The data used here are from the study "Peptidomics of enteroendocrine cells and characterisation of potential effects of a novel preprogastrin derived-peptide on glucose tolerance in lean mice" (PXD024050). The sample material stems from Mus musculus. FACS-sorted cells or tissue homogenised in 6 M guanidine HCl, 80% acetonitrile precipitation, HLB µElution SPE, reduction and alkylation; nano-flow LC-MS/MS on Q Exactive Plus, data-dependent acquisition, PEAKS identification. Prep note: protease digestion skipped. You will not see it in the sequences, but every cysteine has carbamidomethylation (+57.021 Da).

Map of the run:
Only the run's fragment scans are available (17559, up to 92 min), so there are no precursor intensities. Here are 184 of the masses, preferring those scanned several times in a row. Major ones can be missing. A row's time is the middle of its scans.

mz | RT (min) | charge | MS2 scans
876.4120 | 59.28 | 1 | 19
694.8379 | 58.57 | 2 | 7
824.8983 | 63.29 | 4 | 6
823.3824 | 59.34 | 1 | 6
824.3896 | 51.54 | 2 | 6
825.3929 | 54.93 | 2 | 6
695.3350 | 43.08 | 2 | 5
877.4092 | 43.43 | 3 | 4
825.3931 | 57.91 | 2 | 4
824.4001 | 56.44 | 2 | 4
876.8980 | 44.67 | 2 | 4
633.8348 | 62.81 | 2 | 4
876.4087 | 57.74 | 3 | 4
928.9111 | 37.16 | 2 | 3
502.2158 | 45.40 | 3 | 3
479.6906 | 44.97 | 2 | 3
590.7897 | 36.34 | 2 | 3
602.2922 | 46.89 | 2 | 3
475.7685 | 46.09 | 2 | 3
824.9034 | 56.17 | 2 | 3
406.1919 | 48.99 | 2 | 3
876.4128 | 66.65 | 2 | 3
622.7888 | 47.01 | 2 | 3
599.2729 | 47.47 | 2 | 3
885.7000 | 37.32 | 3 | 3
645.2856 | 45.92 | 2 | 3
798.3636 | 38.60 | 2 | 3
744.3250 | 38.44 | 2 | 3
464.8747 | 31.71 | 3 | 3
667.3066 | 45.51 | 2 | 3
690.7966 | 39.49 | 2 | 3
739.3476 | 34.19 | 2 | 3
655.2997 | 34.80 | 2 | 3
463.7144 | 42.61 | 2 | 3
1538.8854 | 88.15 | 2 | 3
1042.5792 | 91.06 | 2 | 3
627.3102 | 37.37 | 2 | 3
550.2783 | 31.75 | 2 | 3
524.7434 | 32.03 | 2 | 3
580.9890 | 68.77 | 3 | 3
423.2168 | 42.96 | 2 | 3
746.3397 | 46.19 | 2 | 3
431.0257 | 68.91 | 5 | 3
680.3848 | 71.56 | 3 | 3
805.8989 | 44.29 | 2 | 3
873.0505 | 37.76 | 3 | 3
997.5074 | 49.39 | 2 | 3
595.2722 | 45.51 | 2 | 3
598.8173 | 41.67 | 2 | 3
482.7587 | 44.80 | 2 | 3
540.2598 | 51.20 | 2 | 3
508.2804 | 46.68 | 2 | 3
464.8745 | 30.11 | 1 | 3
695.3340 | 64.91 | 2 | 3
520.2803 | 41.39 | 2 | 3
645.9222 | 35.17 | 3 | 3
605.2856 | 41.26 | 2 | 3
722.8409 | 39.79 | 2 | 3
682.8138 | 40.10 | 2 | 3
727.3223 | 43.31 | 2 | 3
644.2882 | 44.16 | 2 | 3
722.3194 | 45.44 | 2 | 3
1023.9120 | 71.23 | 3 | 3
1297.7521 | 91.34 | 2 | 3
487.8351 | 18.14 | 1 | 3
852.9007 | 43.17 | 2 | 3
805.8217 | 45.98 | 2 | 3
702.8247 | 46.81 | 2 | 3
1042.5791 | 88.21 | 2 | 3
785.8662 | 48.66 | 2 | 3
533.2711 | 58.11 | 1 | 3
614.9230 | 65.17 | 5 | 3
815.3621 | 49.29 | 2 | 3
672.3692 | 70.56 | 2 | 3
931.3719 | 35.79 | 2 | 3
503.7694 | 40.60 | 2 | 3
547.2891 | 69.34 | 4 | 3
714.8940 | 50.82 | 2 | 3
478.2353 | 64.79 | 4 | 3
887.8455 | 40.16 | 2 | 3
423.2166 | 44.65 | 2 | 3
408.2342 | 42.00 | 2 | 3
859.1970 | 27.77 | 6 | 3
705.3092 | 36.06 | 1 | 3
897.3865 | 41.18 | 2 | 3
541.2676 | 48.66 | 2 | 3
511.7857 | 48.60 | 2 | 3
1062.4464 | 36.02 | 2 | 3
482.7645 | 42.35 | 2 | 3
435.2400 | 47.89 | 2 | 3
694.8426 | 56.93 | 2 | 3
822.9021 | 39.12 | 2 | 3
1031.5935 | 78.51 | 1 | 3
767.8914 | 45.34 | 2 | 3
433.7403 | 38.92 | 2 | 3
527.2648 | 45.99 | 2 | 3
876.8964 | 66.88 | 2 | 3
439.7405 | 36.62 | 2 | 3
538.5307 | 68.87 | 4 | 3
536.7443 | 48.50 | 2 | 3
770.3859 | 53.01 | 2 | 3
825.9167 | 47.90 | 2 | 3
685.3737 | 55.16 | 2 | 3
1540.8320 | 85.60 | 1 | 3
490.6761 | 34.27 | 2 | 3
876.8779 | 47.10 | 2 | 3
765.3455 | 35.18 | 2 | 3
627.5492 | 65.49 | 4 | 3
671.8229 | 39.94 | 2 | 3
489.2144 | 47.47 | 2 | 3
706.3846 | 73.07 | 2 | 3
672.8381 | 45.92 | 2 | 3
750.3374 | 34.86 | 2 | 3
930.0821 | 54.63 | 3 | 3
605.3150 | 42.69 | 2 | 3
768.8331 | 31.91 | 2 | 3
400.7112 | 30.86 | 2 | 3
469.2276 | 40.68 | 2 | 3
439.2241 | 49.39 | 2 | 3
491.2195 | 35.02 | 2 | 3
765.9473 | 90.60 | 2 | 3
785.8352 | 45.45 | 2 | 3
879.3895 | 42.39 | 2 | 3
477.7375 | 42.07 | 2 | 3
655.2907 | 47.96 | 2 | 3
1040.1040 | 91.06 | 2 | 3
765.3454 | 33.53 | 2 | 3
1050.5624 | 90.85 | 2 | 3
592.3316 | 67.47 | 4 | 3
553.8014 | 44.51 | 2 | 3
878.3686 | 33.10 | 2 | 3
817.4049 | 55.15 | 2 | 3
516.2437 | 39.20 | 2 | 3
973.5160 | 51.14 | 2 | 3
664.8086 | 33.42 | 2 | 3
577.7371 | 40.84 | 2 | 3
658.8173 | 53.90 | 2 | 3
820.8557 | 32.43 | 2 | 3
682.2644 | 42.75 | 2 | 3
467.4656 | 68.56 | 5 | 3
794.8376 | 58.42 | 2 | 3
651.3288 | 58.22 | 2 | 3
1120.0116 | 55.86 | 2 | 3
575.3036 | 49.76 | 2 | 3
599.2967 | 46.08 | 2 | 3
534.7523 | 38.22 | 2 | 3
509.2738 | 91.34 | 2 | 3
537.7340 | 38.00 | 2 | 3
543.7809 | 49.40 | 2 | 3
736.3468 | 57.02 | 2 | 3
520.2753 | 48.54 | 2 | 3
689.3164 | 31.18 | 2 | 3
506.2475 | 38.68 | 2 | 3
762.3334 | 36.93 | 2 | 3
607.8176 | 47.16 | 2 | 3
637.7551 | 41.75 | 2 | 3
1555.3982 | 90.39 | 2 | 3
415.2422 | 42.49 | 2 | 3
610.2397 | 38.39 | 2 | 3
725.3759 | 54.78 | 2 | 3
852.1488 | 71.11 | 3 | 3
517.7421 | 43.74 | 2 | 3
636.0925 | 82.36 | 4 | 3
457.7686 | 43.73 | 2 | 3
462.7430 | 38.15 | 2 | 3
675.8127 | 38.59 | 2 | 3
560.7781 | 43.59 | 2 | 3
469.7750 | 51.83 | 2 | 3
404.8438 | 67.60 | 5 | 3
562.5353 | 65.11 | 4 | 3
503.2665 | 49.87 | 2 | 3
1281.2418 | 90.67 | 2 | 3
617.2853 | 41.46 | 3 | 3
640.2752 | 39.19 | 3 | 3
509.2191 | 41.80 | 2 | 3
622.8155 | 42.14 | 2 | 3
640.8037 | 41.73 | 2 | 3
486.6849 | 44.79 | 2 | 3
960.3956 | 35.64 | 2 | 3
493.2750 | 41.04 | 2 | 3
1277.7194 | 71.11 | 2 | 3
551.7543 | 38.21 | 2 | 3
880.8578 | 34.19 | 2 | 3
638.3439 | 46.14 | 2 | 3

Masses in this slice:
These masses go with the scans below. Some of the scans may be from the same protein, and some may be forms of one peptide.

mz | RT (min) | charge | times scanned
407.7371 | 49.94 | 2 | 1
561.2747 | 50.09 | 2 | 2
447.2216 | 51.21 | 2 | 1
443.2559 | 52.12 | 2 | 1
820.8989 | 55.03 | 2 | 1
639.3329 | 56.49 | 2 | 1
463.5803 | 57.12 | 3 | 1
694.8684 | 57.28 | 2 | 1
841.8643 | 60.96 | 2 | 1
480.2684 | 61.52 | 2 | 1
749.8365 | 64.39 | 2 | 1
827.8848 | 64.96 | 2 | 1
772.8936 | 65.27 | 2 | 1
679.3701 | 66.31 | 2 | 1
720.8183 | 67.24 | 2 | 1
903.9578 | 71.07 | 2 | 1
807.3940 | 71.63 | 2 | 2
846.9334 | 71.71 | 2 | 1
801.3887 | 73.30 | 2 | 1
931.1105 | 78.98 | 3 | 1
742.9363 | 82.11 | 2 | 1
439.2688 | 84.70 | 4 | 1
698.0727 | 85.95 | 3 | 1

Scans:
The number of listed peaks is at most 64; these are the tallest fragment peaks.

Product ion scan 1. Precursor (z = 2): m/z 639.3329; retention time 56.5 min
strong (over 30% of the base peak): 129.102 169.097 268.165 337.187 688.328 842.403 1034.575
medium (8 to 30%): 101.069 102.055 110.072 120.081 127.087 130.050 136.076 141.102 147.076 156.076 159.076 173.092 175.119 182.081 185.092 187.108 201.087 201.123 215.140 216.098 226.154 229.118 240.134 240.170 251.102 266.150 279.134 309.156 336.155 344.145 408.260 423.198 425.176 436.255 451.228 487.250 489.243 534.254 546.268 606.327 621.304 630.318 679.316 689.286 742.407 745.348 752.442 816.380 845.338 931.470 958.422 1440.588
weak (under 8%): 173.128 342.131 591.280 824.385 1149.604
Best hit: PAPAVPGPGPTGPY, 0.98
Source protein: MAPK-interacting and spindle-stabilizing protein-like (Mapk1ip1l, Q8BH93)
Fragment annotation:
- y_1+, 182.081
- y_2+, 279.134
- y_3+, 336.155
- y_5+, 534.254
- y_6+, 591.280
- y_7+, 688.328
- y_8+, 745.348
- y_9+, 842.403
- b_2+, 169.097
- b_3+, 266.150
- b_4+, 337.187
- b_5+, 436.255
- y_9-H2O+, 824.385
- a_2+, 141.102
- a_5+, 408.260
- p-H2O++, 630.318
- int. APA, 240.134
- int. PAV, 268.165
- int. PGPG, 309.156
- Imm-Y, 136.076

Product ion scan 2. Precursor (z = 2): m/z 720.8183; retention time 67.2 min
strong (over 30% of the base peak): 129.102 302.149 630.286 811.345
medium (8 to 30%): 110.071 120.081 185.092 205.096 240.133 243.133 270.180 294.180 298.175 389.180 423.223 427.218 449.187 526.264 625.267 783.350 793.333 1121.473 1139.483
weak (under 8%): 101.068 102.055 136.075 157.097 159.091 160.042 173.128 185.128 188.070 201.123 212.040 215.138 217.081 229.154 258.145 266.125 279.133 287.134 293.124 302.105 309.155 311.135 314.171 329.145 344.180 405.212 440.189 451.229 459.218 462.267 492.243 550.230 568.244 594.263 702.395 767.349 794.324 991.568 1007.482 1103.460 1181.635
Best hit: AGHSSQGWPGSSPW, 0.99
Source protein: MAPK-interacting and spindle-stabilizing protein-like (Mapk1ip1l, Q8BH93)
Fragment annotation:
- y_1+, 205.096
- y_2+, 302.149
- y_3+, 389.180
- y_6+, 630.286
- b_3+, 266.125
- b_5+, 440.189
- b_6+, 568.244
- b_7+, 625.267
- b_8+, 811.345
- b_12+, 1139.483
- b_6-H2O+, 550.230
- b_8-H2O+, 793.333
- b_8-NH3+, 794.324
- b_12-H2O+, 1121.473
- a_8+, 783.350
- int. SP-CO, 157.097
- int. SP, 185.092
- int. PGSS, 329.145
- Imm-H, 110.071
- Imm-W, 159.091

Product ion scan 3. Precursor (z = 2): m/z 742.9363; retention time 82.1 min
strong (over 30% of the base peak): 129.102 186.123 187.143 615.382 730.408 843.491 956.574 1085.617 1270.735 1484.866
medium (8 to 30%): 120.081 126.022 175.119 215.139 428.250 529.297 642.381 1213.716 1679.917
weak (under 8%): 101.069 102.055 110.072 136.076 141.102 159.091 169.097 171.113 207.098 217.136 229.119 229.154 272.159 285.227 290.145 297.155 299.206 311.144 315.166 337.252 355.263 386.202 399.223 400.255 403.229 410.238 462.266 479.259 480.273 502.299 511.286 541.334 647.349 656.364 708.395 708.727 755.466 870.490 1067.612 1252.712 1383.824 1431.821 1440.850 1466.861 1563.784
Best hit: TIGKEIIDLVLDR, 0.99
Source protein: Tubulin alpha-1B chain (Tuba1b, P05213) (or a close relative)
Fragment annotation:
- y_1+, 175.119
- y_2+, 290.145
- y_3+, 403.229
- y_4+, 502.299
- y_5+, 615.382
- y_6+, 730.408
- y_7+, 843.491
- y_8+, 956.574
- y_9+, 1085.617
- y_10+, 1213.716
- y_11+, 1270.735
- y_12+, 1383.824
- b_2+, 215.139
- b_3+, 272.159
- b_4+, 400.255
- b_5+, 529.297
- b_6+, 642.381
- b_7+, 755.466
- b_8+, 870.490
- y_3-NH3+, 386.202
- y_9-H2O+, 1067.612
- b_5-H2O+, 511.286
- a_2+, 187.143
- p+, 1484.866
- int. IG, 171.113
- int. GK, 186.123
- int. ID, 229.119
- int. GKE-H2O, 297.155
- int. IGK, 299.206
- int. GKE, 315.166
- int. IGKE, 428.250
- Imm-E, 102.055

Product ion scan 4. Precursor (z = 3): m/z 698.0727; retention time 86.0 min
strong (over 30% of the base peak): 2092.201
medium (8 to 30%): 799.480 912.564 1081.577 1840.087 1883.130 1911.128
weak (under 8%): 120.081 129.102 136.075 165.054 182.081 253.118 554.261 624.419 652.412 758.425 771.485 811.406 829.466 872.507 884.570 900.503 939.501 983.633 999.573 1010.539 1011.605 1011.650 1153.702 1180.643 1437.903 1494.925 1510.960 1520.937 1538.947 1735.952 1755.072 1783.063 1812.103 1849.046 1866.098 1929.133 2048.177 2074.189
Best hit: [Acetyl]-ALLRGVFIVAAKRTPFGAY, 0.99
Source protein: 3-ketoacyl-CoA thiolase, mitochondrial (Acaa2, Q8BWT1)
Fragment annotation:
- y_1+, 182.081
- y_2+, 253.118
- y_5+, 554.261
- y_7+, 811.406
- y_8+, 939.501
- y_9+, 1010.539
- y_10+, 1081.577
- y_11+, 1180.643
- b_6+, 652.412
- b_7+, 799.480
- b_8+, 912.564
- b_11+, 1153.702
- b_13+, 1437.903
- b_14+, 1538.947
- b_16+, 1783.063
- b_17+, 1840.087
- b_18+, 1911.128
- y_16-NH3+, 1735.952
- y_17-NH3+, 1849.046
- b_14-H2O+, 1520.937
- a_6+, 624.419
- a_7+, 771.485
- a_8+, 884.570
- a_14+, 1510.960
- a_16+, 1755.072
- a_17+, 1812.103
- a_18+, 1883.130
- p+, 2092.201
- Imm-F, 120.081
- Imm-Y, 136.075

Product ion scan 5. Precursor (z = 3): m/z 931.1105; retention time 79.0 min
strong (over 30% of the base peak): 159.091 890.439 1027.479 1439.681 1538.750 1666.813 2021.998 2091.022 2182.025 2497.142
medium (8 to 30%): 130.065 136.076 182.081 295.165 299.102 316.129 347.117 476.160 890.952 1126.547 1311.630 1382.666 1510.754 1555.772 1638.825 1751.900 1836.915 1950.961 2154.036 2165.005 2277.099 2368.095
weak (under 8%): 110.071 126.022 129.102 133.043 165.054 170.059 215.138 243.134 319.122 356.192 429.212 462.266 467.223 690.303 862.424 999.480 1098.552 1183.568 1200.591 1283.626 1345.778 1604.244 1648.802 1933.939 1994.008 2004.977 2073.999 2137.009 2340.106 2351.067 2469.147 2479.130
Best hit: MRECISIHVGQAGVQIGNACWELY, 0.99
Source protein: Tubulin alpha-1B chain (Tuba1b, P05213) (or a close relative)
Fragment annotation:
- y_1+, 182.081
- y_2+, 295.165
- b_5+, 690.303
- b_8+, 1027.479
- b_9+, 1126.547
- b_10+, 1183.568
- b_11+, 1311.630
- b_12+, 1382.666
- b_13+, 1439.681
- b_14+, 1538.750
- b_15+, 1666.813
- b_17+, 1836.915
- b_18+, 1950.961
- b_19+, 2021.998
- b_20+, 2182.025
- b_21+, 2368.095
- b_22+, 2497.142
- y_18-NH3++, 999.480
- b_15-H2O+, 1648.802
- b_18-NH3+, 1933.939
- b_19-NH3+, 2004.977
- b_20-NH3+, 2165.005
- b_21-NH3+, 2351.067
- b_22-H2O+, 2479.130
- a_9+, 1098.552
- a_11+, 1283.626
- a_14+, 1510.754
- a_15+, 1638.825
- a_19+, 1994.008
- a_20+, 2154.036
- a_21+, 2340.106
- a_22+, 2469.147
- int. EL-CO, 215.138
- int. EL, 243.134
- int. WE, 316.129
- int. CW-CO, 319.122
- int. CW, 347.117
- int. VGQA, 356.192
- int. WEL, 429.212
- int. CWE, 476.160
- Imm-H, 110.071
- Imm-C(cam), 133.043
- Imm-Y, 136.076
- Imm-W, 159.091

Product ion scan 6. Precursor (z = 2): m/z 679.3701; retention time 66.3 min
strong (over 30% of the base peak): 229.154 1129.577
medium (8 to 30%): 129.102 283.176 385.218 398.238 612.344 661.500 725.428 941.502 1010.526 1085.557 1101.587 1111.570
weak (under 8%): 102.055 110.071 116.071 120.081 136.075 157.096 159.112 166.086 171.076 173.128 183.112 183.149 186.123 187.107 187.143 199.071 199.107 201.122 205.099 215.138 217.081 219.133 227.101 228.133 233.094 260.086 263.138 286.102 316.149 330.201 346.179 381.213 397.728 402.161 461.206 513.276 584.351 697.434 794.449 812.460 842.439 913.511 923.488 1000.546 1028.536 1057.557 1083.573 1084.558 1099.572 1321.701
Best hit: RIDGAVISESTPI, 0.99
Source protein: Lamina-associated polypeptide 2, isoforms beta/delta/epsilon/gamma (Tmpo, Q61029)
Fragment annotation:
- y_2+, 229.154
- y_3+, 330.201
- b_3+, 385.218
- b_5+, 513.276
- b_6+, 612.344
- b_7+, 725.428
- b_8+, 812.460
- b_9+, 941.502
- b_10+, 1028.536
- b_11+, 1129.577
- b_8-H2O+, 794.449
- b_8-H2O++, 397.728
- b_9-H2O+, 923.488
- b_10-H2O+, 1010.526
- b_11-H2O+, 1111.570
- a_6+, 584.351
- a_7+, 697.434
- a_9+, 913.511
- a_11+, 1101.587
- int. IS-CO, 173.128
- int. IS-H2O, 183.112
- int. SE-H2O, 199.071
- int. TP, 199.107
- int. IS, 201.122
- int. SE, 217.081
- int. GAV, 228.133
- Imm-E, 102.055

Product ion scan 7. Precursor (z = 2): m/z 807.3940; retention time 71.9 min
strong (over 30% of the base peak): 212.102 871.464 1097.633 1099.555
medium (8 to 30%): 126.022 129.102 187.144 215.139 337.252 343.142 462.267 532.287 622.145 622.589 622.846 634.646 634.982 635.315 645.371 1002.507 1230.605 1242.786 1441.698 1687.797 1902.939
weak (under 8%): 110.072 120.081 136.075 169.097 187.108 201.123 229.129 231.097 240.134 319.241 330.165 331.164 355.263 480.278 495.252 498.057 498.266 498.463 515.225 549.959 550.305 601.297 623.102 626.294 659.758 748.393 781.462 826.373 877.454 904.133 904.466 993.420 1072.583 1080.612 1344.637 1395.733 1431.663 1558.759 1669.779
Best hit: ATPNMPMPELPRPY, 0.99
Source protein: MAPK-interacting and spindle-stabilizing protein-like (Mapk1ip1l, Q8BH93)
Fragment annotation:
- y_4+, 532.287
- y_5+, 645.371
- y_7+, 871.464
- y_8+, 1002.507
- y_9+, 1099.555
- y_10+, 1230.605
- y_11+, 1344.637
- y_12+, 1441.698
- b_5+, 515.225
- int. PNM, 343.142
- Imm-Y, 136.075

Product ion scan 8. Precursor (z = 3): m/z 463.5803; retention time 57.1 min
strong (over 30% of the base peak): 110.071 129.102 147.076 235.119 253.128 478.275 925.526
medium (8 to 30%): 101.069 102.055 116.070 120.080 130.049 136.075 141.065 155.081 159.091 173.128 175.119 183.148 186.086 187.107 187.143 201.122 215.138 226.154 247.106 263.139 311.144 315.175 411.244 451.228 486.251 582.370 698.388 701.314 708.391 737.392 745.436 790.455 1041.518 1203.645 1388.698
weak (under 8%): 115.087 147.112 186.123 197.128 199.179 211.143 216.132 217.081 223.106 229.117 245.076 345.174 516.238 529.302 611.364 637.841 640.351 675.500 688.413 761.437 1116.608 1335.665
Best hit: NASKQDGPLPKPH, 0.99
Source protein: Vesicle-associated membrane protein-associated protein A (Vapa, Q9WV55)
Fragment annotation:
- y_2+, 253.128
- y_4+, 478.275
- y_6+, 688.413
- y_7+, 745.436
- y_10+, 1116.608
- y_11+, 1203.645
- y_12++, 637.841
- b_2+, 186.086
- b_7+, 701.314
- y_2-H2O+, 235.119
- y_9-NH3++, 486.251
- Imm-H, 110.071

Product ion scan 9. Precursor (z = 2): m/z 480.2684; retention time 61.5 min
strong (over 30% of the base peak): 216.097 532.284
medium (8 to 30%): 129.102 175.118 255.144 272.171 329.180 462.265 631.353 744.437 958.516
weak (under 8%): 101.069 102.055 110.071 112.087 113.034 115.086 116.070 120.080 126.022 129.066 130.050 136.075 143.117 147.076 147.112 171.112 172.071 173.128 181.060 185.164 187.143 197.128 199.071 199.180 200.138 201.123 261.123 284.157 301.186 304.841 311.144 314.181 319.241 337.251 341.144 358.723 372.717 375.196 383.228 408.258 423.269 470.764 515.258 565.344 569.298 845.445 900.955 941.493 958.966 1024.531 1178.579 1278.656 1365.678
Best hit: TNLVPYPR, 0.95
Source protein: Tubulin alpha-1B chain (Tuba1b, P05213) (or a close relative)
Fragment annotation:
- y_1+, 175.118
- y_2+, 272.171
- y_4+, 532.284
- y_5+, 631.353
- y_6+, 744.437
- b_2+, 216.097
- b_3+, 329.180
- y_2-NH3+, 255.144
- y_4-NH3+, 515.258
- b_2-NH3+, 199.071
- a_3+, 301.186
- int. VP, 197.128
- int. PY, 261.123
- Imm-R-NH3, 112.087
- Imm-Y, 136.075

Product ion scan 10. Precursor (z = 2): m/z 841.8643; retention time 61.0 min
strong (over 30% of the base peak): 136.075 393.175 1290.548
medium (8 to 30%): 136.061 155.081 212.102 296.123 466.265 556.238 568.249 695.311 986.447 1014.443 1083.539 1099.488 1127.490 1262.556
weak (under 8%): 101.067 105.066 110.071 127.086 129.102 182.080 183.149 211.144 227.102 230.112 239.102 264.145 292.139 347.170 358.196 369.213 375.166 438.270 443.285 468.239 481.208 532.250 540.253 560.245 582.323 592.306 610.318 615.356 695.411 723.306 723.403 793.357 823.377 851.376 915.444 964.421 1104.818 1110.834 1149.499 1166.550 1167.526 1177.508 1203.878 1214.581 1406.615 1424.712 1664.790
Best hit: [Acetyl]-AYPGHPGAGGGYYPGGY, 0.99
Source protein: Sorcin (Sri, Q6P069)
Fragment annotation:
- y_1+, 182.080
- y_2+, 239.102
- y_3+, 296.123
- y_4+, 393.175
- y_5+, 556.238
- y_15+, 1406.615
- b_5+, 568.249
- b_8+, 793.357
- b_11+, 964.421
- b_12+, 1127.490
- b_13+, 1290.548
- y_4-H2O+, 375.166
- a_5+, 540.253
- a_12+, 1099.488
- a_13+, 1262.556
- int. PG-CO, 127.086
- int. PG, 155.081
- int. PGG, 212.102
- int. PGH, 292.139
- int. GYYP, 481.208
- Imm-H, 110.071
- Imm-Y, 136.075

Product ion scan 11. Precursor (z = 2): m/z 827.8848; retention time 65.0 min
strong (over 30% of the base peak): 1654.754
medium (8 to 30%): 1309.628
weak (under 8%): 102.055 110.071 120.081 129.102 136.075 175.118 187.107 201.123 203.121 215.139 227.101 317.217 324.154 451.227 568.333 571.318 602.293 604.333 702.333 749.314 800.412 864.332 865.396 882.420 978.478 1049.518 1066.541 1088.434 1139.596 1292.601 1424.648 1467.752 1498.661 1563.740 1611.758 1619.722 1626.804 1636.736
Best hit: MVDNEAIYDICRR, 0.99
Source protein: Tubulin alpha-1B chain (Tuba1b, P05213) (or a close relative)
Fragment annotation:
- y_1+, 175.118
- y_4+, 604.333
- y_6+, 882.420
- y_8+, 1066.541
- y_10+, 1309.628
- y_11+, 1424.648
- y_5-NH3+, 702.333
- y_6-NH3+, 865.396
- y_7-NH3+, 978.478
- y_8-NH3+, 1049.518
- y_10-NH3+, 1292.601
- a_2+, 203.121
- p+, 1654.754
- Imm-E, 102.055
- Imm-Y, 136.075

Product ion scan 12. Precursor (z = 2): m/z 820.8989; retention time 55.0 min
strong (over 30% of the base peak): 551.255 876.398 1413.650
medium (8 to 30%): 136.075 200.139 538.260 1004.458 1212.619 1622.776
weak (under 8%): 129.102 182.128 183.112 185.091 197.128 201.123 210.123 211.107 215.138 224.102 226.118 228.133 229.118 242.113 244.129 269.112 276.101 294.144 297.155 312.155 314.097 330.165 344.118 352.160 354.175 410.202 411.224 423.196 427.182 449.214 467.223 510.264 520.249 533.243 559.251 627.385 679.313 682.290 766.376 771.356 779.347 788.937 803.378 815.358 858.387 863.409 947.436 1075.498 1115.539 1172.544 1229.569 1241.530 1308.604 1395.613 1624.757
Best hit: QVPSGPAGAPPMPGGPHS, 0.95; or VQPSGPAGAPPMPGGPHS, 0.05
Two adjacent residues could be the other way round.
Source protein: MAPK-interacting and spindle-stabilizing protein-like (Mapk1ip1l, Q8BH93)
Fragment annotation, taking the likeliest candidate:
- y_6+, 551.255
- y_7+, 682.290
- y_8+, 779.347
- y_9+, 876.398
- y_10+, 947.436
- y_11+, 1004.458
- y_12+, 1075.498
- y_13+, 1172.544
- y_14+, 1229.569
- y_16+, 1413.650
- b_2+, 228.133
- y_6-H2O+, 533.243
- y_9-H2O+, 858.387
- b_2-H2O+, 210.123
- b_2-NH3+, 211.107
- a_2+, 200.139
- int. PS, 185.091
- int. VP, 197.128
- int. PSG-H2O, 224.102
- int. GPA, 226.118
- int. PSG, 242.113
- int. PAGA, 297.155
- int. PSGPA, 410.202
- int. PSGPAG, 467.223

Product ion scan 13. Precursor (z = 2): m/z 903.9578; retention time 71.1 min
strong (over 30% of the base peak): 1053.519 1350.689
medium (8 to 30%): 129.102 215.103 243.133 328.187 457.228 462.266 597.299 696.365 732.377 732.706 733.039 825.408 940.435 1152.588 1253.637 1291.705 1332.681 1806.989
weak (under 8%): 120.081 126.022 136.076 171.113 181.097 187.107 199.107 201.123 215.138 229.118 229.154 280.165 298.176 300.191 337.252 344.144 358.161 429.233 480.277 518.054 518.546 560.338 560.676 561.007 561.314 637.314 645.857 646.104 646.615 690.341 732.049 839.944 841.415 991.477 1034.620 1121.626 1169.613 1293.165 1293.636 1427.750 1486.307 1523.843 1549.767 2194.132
Best hit: VDLEPTVIDEVRTGTY, 0.99
Source protein: Tubulin alpha-1B chain (Tuba1b, P05213) (or a close relative)
Fragment annotation:
- y_5+, 597.299
- y_6+, 696.365
- y_7+, 825.408
- y_8+, 940.435
- y_9+, 1053.519
- y_10+, 1152.588
- y_11+, 1253.637
- y_12+, 1350.689
- b_2+, 215.103
- b_3+, 328.187
- b_4+, 457.228
- y_12-H2O+, 1332.681
- b_6-H2O+, 637.314
- a_2+, 187.107
- a_3+, 300.191
- a_4+, 429.233
- int. PT-CO, 171.113
- int. PT-H2O, 181.097
- int. PT, 199.107
- int. TV, 201.123
- int. LE-CO, 215.138
- int. DL, 229.118
- int. LE, 243.133
- int. PTV-H2O, 280.165
- int. PTV, 298.176
- int. DEV, 344.144
- int. DLE, 358.161
- Imm-Y, 136.076

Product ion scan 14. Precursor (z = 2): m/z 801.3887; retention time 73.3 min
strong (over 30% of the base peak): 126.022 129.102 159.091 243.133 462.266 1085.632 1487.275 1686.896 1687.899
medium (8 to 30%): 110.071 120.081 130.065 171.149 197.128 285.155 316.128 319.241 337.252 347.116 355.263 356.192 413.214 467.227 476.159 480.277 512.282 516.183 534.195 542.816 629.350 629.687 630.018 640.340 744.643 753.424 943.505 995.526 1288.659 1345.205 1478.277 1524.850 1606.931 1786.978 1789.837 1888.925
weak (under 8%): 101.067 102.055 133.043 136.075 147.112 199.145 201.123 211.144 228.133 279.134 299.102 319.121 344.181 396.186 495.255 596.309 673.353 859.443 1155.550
Best hit: VGQAGVQIGNACWEL, 0.99
Source protein: Tubulin alpha-1B chain (Tuba1b, P05213) (or a close relative)
Fragment annotation:
- b_3+, 285.155
- b_4+, 356.192
- b_5+, 413.214
- b_6+, 512.282
- b_7+, 640.340
- b_8+, 753.424
- b_11+, 995.526
- b_12+, 1155.550
- y_2-H2O+, 243.133
- b_5-NH3+, 396.186
- b_6-NH3+, 495.255
- a_2+, 129.102
- int. AGV, 228.133
- int. CWE, 476.159
- Imm-E, 102.055
- Imm-C(cam), 133.043
- Imm-W, 159.091

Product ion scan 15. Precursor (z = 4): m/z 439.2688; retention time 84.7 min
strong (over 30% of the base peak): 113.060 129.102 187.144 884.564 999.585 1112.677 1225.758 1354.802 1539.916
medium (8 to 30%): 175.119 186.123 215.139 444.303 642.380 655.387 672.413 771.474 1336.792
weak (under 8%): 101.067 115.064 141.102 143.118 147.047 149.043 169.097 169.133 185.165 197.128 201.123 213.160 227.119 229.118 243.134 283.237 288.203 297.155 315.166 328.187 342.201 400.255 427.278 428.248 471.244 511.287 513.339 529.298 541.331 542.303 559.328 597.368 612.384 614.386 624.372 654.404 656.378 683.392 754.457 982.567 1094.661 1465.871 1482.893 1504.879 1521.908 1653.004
Relative to scan 3, the neutral mass is about 269.19 Da heavier. Shared peaks include scan 3's b_2+, b_4+, b_5+, b_6+ and y_1+. Shifted by that mass: that scan's y_2+ to 559.328 (y_4+ here), y_3+ to 672.413 (y_5+ here), y_4+ to 771.474 (y_6+ here), y_5+ to 884.564 (y_7+ here), y_6+ to 999.585 (y_8+ here).
Best hit: TIGKEIIDLVLDRIR, 0.99
Source protein: Tubulin alpha-1B chain (Tuba1b, P05213) (or a close relative)
Fragment annotation:
- y_1+, 175.119
- y_2+, 288.203
- y_3+, 444.303
- y_4+, 559.328
- y_5+, 672.413
- y_6+, 771.474
- y_7+, 884.564
- y_8+, 999.585
- y_9+, 1112.677
- y_10+, 1225.758
- y_11+, 1354.802
- y_12+, 1482.893
- y_13+, 1539.916
- y_14+, 1653.004
- b_2+, 215.139
- b_4+, 400.255
- b_5+, 529.298
- b_6+, 642.380
- y_3-NH3+, 427.278
- y_4-NH3+, 542.303
- y_5-H2O+, 654.404
- y_5-NH3+, 655.387
- y_6-NH3+, 754.457
- y_8-NH3+, 982.567
- y_9-H2O+, 1094.661
- y_11-H2O+, 1336.792
- y_12-NH3+, 1465.871
- y_13-H2O+, 1521.908
- b_2-H2O+, 197.128
- b_5-H2O+, 511.287
- b_6-H2O+, 624.372
- a_2+, 187.144
- a_6+, 614.386
- int. LV-CO, 185.165
- int. GK, 186.123
- int. ID-CO, 201.123
- int. LV, 213.160
- int. ID, 229.118
- int. EI, 243.134
- int. GKE-H2O, 297.155
- int. GKE, 315.166
- int. DLV, 328.187
- int. IID, 342.201
- int. IGKE, 428.248
- int. EIID, 471.244

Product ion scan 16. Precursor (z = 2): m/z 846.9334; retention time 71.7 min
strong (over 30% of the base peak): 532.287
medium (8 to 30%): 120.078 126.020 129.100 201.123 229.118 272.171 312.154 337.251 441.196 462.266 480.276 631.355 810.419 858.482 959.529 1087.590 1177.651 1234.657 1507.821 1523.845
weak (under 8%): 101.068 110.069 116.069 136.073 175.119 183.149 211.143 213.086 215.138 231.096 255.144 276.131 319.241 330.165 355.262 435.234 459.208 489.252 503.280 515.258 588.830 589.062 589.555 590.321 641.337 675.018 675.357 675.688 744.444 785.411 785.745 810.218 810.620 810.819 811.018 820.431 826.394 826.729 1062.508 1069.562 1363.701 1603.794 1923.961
Relative to scan 9, the neutral mass is about 733.33 Da heavier. The peaks in common include scan 9's y_1+, y_2+, y_4+, y_5+ and y_6+. Shifted by that mass: scan 9's b_3+ to 1062.508 (b_9+ here).
Best hit: DLTEFQTNLVPYPR, 0.99
Source protein: Tubulin alpha-1B chain (Tuba1b, P05213) (or a close relative)
Fragment annotation:
- y_1+, 175.119
- y_2+, 272.171
- y_3+, 435.234
- y_4+, 532.287
- y_5+, 631.355
- y_6+, 744.444
- y_7+, 858.482
- y_8+, 959.529
- y_9+, 1087.590
- y_10+, 1234.657
- y_11+, 1363.701
- b_2+, 229.118
- b_3+, 330.165
- b_4+, 459.208
- b_9+, 1062.508
- y_2-NH3+, 255.144
- y_4-NH3+, 515.258
- b_3-H2O+, 312.154
- b_4-H2O+, 441.196
- a_2+, 201.123
- int. TE-H2O, 213.086
- int. LT, 215.138
- int. TE, 231.096
- int. FQ, 276.131
- Imm-F, 120.078
- Imm-Y, 136.073

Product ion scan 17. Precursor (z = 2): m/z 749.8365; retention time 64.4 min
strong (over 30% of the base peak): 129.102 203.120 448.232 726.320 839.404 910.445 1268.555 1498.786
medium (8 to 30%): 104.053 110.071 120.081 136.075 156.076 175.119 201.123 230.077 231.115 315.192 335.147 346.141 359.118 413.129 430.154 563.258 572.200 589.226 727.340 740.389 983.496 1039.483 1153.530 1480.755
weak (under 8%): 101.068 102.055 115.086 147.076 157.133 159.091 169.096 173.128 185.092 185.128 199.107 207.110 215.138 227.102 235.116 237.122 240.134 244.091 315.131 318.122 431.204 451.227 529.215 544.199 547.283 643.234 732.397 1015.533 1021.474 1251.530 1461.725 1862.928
Compared with scan 11, the neutral mass is about 156.10 Da lighter. The peaks in common include that scan's y_1+. Shifted by that mass: scan 11's y_4+ to 448.232 (y_3+ here), y_6+ to 726.320 (y_5+ here), y_8+ to 910.445 (y_7+ here), y_10+ to 1153.530 (y_9+ here), y_11+ to 1268.555 (y_10+ here).
Best hit: MVDNEAIYDICR, 0.99
Source protein: Tubulin alpha-1B chain (Tuba1b, P05213) (or a close relative)
Fragment annotation:
- y_1+, 175.119
- y_2+, 335.147
- y_3+, 448.232
- y_4+, 563.258
- y_5+, 726.320
- y_6+, 839.404
- y_7+, 910.445
- y_8+, 1039.483
- y_9+, 1153.530
- y_10+, 1268.555
- b_2+, 231.115
- b_3+, 346.141
- b_5+, 589.226
- y_2-NH3+, 318.122
- y_3-NH3+, 431.204
- y_8-H2O+, 1021.474
- y_10-NH3+, 1251.530
- b_5-NH3+, 572.200
- b_6-NH3+, 643.234
- a_2+, 203.120
- int. AI-CO, 157.133
- int. AI, 185.128
- int. DN, 230.077
- int. NE, 244.091
- int. NEA, 315.131
- int. DNE, 359.118
- int. DNEA, 430.154
- Imm-E, 102.055
- Imm-M, 104.053
- Imm-Y, 136.075

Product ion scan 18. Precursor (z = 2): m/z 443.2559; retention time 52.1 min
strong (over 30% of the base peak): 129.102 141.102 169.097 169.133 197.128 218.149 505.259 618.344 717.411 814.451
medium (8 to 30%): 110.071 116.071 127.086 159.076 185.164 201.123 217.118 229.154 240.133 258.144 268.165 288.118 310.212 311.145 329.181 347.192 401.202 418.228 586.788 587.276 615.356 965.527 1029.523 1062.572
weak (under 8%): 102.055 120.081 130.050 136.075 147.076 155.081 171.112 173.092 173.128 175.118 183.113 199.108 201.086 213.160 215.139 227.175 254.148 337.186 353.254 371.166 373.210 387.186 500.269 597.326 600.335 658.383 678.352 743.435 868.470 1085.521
Best hit: APVISAEKA, 0.98
Source protein: Tubulin alpha-1B chain (Tuba1b, P05213) (or a close relative)
Fragment annotation:
- y_2+, 218.149
- y_3+, 347.192
- y_4+, 418.228
- y_5+, 505.259
- y_6+, 618.344
- y_7+, 717.411
- b_2+, 169.097
- b_3+, 268.165
- y_2-NH3+, 201.123
- y_3-H2O+, 329.181
- y_4-NH3+, 401.202
- y_6-H2O+, 600.335
- a_2+, 141.102
- int. SA, 159.076
- int. PV-CO, 169.133
- int. AE-CO, 173.092
- int. VI-CO, 185.164
- int. PV, 197.128
- int. AE, 201.086
- int. VI, 213.160
- int. EK-H2O, 240.133
- int. EK, 258.144
- int. SAE, 288.118
- int. PVI, 310.212
- int. PVISAE, 597.326
- Imm-E, 102.055

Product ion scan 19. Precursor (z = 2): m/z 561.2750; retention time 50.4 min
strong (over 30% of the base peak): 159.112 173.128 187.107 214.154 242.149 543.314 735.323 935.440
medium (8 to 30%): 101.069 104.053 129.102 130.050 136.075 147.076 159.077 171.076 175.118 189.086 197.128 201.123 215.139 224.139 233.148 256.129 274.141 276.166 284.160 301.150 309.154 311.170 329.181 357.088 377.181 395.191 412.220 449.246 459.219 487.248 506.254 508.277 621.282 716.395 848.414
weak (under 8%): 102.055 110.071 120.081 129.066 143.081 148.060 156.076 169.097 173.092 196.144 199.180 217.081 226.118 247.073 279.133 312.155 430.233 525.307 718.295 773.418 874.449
Best hit: SVSLNDTETR, 0.99
Source protein: Vesicle-associated membrane protein-associated protein A (Vapa, Q9WV55)
Fragment annotation:
- y_1+, 175.118
- y_2+, 276.166
- y_4+, 506.254
- y_5+, 621.282
- y_6+, 735.323
- y_7+, 848.414
- y_8+, 935.440
- b_2+, 187.107
- b_3+, 274.141
- y_6-NH3+, 718.295
- y_8-H2O++, 459.219
- b_2-H2O+, 169.097
- b_3-H2O+, 256.129
- a_2+, 159.112
- Imm-E, 102.055

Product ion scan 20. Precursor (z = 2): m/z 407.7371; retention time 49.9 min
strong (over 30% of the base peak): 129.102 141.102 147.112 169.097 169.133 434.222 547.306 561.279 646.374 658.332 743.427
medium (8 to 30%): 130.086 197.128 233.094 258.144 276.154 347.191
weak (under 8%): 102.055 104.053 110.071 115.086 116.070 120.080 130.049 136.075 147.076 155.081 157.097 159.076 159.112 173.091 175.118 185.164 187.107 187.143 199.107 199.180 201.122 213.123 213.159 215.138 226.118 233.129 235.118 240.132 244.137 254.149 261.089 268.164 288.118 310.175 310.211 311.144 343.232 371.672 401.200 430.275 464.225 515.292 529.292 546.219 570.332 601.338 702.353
Compared with scan 18, this peptide measures about 71.04 Da lighter. Recurring here: that scan's b_2+ and b_3+. Shifted by that mass: that scan's y_2+ to 147.112 (y_1+ here), y_3+ to 276.154 (y_2+ here), y_4+ to 347.191 (y_3+ here), y_5+ to 434.222 (y_4+ here), y_6+ to 547.306 (y_5+ here).
Best hit: APVISAEK, 0.99
Source protein: Tubulin alpha-1B chain (Tuba1b, P05213) (or a close relative)
Fragment annotation:
- y_1+, 147.112
- y_2+, 276.154
- y_3+, 347.191
- y_4+, 434.222
- y_5+, 547.306
- y_6+, 646.374
- y_7+, 743.427
- b_2+, 169.097
- b_3+, 268.164
- y_1-H2O+, 129.102
- y_1-NH3+, 130.086
- y_2-H2O+, 258.144
- y_5-H2O+, 529.292
- a_2+, 141.102
- int. SA, 159.076
- int. PV-CO, 169.133
- int. VI-CO, 185.164
- int. PV, 197.128
- int. IS, 201.122
- int. VI, 213.159
- int. SAE, 288.118
- int. PVI, 310.211
- int. ISAE, 401.200
- Imm-E, 102.055

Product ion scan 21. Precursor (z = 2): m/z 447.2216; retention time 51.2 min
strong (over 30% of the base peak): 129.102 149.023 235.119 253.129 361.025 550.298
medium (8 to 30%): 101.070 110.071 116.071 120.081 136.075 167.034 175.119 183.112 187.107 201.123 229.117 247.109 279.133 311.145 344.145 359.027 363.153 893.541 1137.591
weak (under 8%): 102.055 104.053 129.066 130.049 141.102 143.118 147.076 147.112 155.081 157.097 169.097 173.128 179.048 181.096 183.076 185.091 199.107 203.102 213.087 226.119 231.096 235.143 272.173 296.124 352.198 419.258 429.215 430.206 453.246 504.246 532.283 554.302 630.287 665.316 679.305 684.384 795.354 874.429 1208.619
Best hit: LDDPTVPH, 0.90
Source protein: Glucose-6-phosphate 1-dehydrogenase X (G6pdx, Q00612)
Fragment annotation:
- y_2+, 253.129
- y_3+, 352.198
- y_4+, 453.246
- y_5+, 550.298
- b_2+, 229.117
- b_3+, 344.145
- y_2-H2O+, 235.119
- y_5-H2O+, 532.283
- a_2+, 201.123
- Imm-H, 110.071

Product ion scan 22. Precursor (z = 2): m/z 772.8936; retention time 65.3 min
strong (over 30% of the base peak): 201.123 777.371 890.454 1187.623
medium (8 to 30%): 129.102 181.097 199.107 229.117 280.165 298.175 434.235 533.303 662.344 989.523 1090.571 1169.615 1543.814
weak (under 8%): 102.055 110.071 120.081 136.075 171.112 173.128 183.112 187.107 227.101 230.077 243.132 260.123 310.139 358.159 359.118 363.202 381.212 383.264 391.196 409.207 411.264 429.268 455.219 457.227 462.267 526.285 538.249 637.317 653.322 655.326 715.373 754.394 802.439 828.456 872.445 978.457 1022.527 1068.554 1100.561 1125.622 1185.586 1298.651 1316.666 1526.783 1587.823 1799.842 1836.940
Best hit: DLEPTVIDEVRTGT, 0.99
Source protein: Tubulin alpha-1B chain (Tuba1b, P05213) (or a close relative)
Fragment annotation:
- y_4+, 434.235
- y_5+, 533.303
- y_6+, 662.344
- y_7+, 777.371
- y_8+, 890.454
- y_9+, 989.523
- y_10+, 1090.571
- y_11+, 1187.623
- y_12+, 1316.666
- y_13++, 715.373
- b_2+, 229.117
- b_3+, 358.159
- b_6+, 655.326
- y_1-H2O+, 102.055
- y_3-H2O+, 260.123
- y_8-H2O+, 872.445
- y_11-H2O+, 1169.615
- y_12-H2O+, 1298.651
- b_5-H2O+, 538.249
- b_6-H2O+, 637.317
- a_2+, 201.123
- int. PT-CO, 171.112
- int. PT-H2O, 181.097
- int. PT, 199.107
- int. EP, 227.101
- int. LE, 243.132
- int. PTV-H2O, 280.165
- int. PTV, 298.175
- int. VIDE, 457.227
- int. PTVID, 526.285

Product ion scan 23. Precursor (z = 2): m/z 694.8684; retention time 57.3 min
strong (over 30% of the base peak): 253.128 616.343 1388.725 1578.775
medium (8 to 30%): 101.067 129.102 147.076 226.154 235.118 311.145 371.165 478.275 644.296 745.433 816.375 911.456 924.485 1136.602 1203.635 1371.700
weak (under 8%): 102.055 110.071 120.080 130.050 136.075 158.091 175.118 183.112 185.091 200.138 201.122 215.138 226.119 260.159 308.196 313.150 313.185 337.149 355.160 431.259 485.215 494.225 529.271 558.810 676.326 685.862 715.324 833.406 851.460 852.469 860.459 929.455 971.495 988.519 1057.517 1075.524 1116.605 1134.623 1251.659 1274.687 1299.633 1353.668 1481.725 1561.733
Same neutral mass as scan 8, at another charge and at about the same time. Recurring here: that scan's y_2+, y_4+, y_7+, y_10+ and y_11+.
Best hit: NASKQDGPLPKPH, 0.99
Source protein: Vesicle-associated membrane protein-associated protein A (Vapa, Q9WV55)
Fragment annotation:
- y_2+, 253.128
- y_4+, 478.275
- y_7+, 745.433
- y_8+, 860.459
- y_9+, 988.519
- y_10+, 1116.605
- y_10++, 558.810
- y_11+, 1203.635
- y_12+, 1274.687
- b_5+, 529.271
- b_6+, 644.296
- b_9+, 911.456
- b_11+, 1136.602
- y_2-H2O+, 235.118
- y_9-NH3+, 971.495
- a_2+, 158.091
- p-H2O++, 685.862
- p+, 1388.725
- int. PLP, 308.196
- Imm-H, 110.071

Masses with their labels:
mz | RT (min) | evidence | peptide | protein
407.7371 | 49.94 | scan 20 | APVISAEK | Tuba1b (or a close relative)
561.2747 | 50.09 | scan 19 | SVSLNDTETR | Vapa
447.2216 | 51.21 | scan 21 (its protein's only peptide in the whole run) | LDDPTVPH | G6pdx (rests on one peptide)
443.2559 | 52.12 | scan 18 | APVISAEKA | Tuba1b (or a close relative)
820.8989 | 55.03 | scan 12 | QVPSGPAGAPPMPGGPHS | Mapk1ip1l
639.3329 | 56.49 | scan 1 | PAPAVPGPGPTGPY | Mapk1ip1l
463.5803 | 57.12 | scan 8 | NASKQDGPLPKPH | Vapa
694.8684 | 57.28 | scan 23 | NASKQDGPLPKPH | Vapa
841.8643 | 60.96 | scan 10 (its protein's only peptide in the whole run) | [Acetyl]-AYPGHPGAGGGYYPGGY | Sri (rests on one peptide)
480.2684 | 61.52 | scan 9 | TNLVPYPR | Tuba1b (or a close relative)
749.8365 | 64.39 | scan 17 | MVDNEAIYDICR | Tuba1b (or a close relative)
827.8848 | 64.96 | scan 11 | MVDNEAIYDICRR | Tuba1b (or a close relative)
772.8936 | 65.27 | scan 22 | DLEPTVIDEVRTGT | Tuba1b (or a close relative)
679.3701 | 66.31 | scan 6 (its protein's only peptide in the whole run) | RIDGAVISESTPI | Tmpo (rests on one peptide)
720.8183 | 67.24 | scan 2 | AGHSSQGWPGSSPW | Mapk1ip1l
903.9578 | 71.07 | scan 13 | VDLEPTVIDEVRTGTY | Tuba1b (or a close relative)
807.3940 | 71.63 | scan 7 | ATPNMPMPELPRPY | Mapk1ip1l
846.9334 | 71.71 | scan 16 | DLTEFQTNLVPYPR | Tuba1b (or a close relative)
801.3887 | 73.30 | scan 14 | VGQAGVQIGNACWEL | Tuba1b (or a close relative)
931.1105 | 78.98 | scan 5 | MRECISIHVGQAGVQIGNACWELY | Tuba1b (or a close relative)
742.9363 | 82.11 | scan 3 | TIGKEIIDLVLDR | Tuba1b (or a close relative)
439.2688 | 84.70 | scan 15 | TIGKEIIDLVLDRIR | Tuba1b (or a close relative)
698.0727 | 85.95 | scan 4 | [Acetyl]-ALLRGVFIVAAKRTPFGAY | Acaa2

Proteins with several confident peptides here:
- Scans 1, 2, 7 and 12: 4 peptides of MAPK-interacting and spindle-stabilizing protein-like (Mapk1ip1l, Q8BH93). These scans cover residues 27-40, 104-131 and 223-240 of its 242 residues.
- Scans 3, 5, 9, 11, 13, 14, 15, 16, 17, 18, 20 and 22: 12 peptides of Tubulin alpha-1B chain (Tuba1b, P05213). These scans cover residues 1-24, 68-83, 109-123, 203-215, 251-264 and 273-281 of its 451 residues. Each could also come from a close relative.
- Scans 8, 19 and 23: 2 peptides of Vesicle-associated membrane protein-associated protein A (Vapa, Q9WV55). These scans cover residues 151-173 of its 249 residues.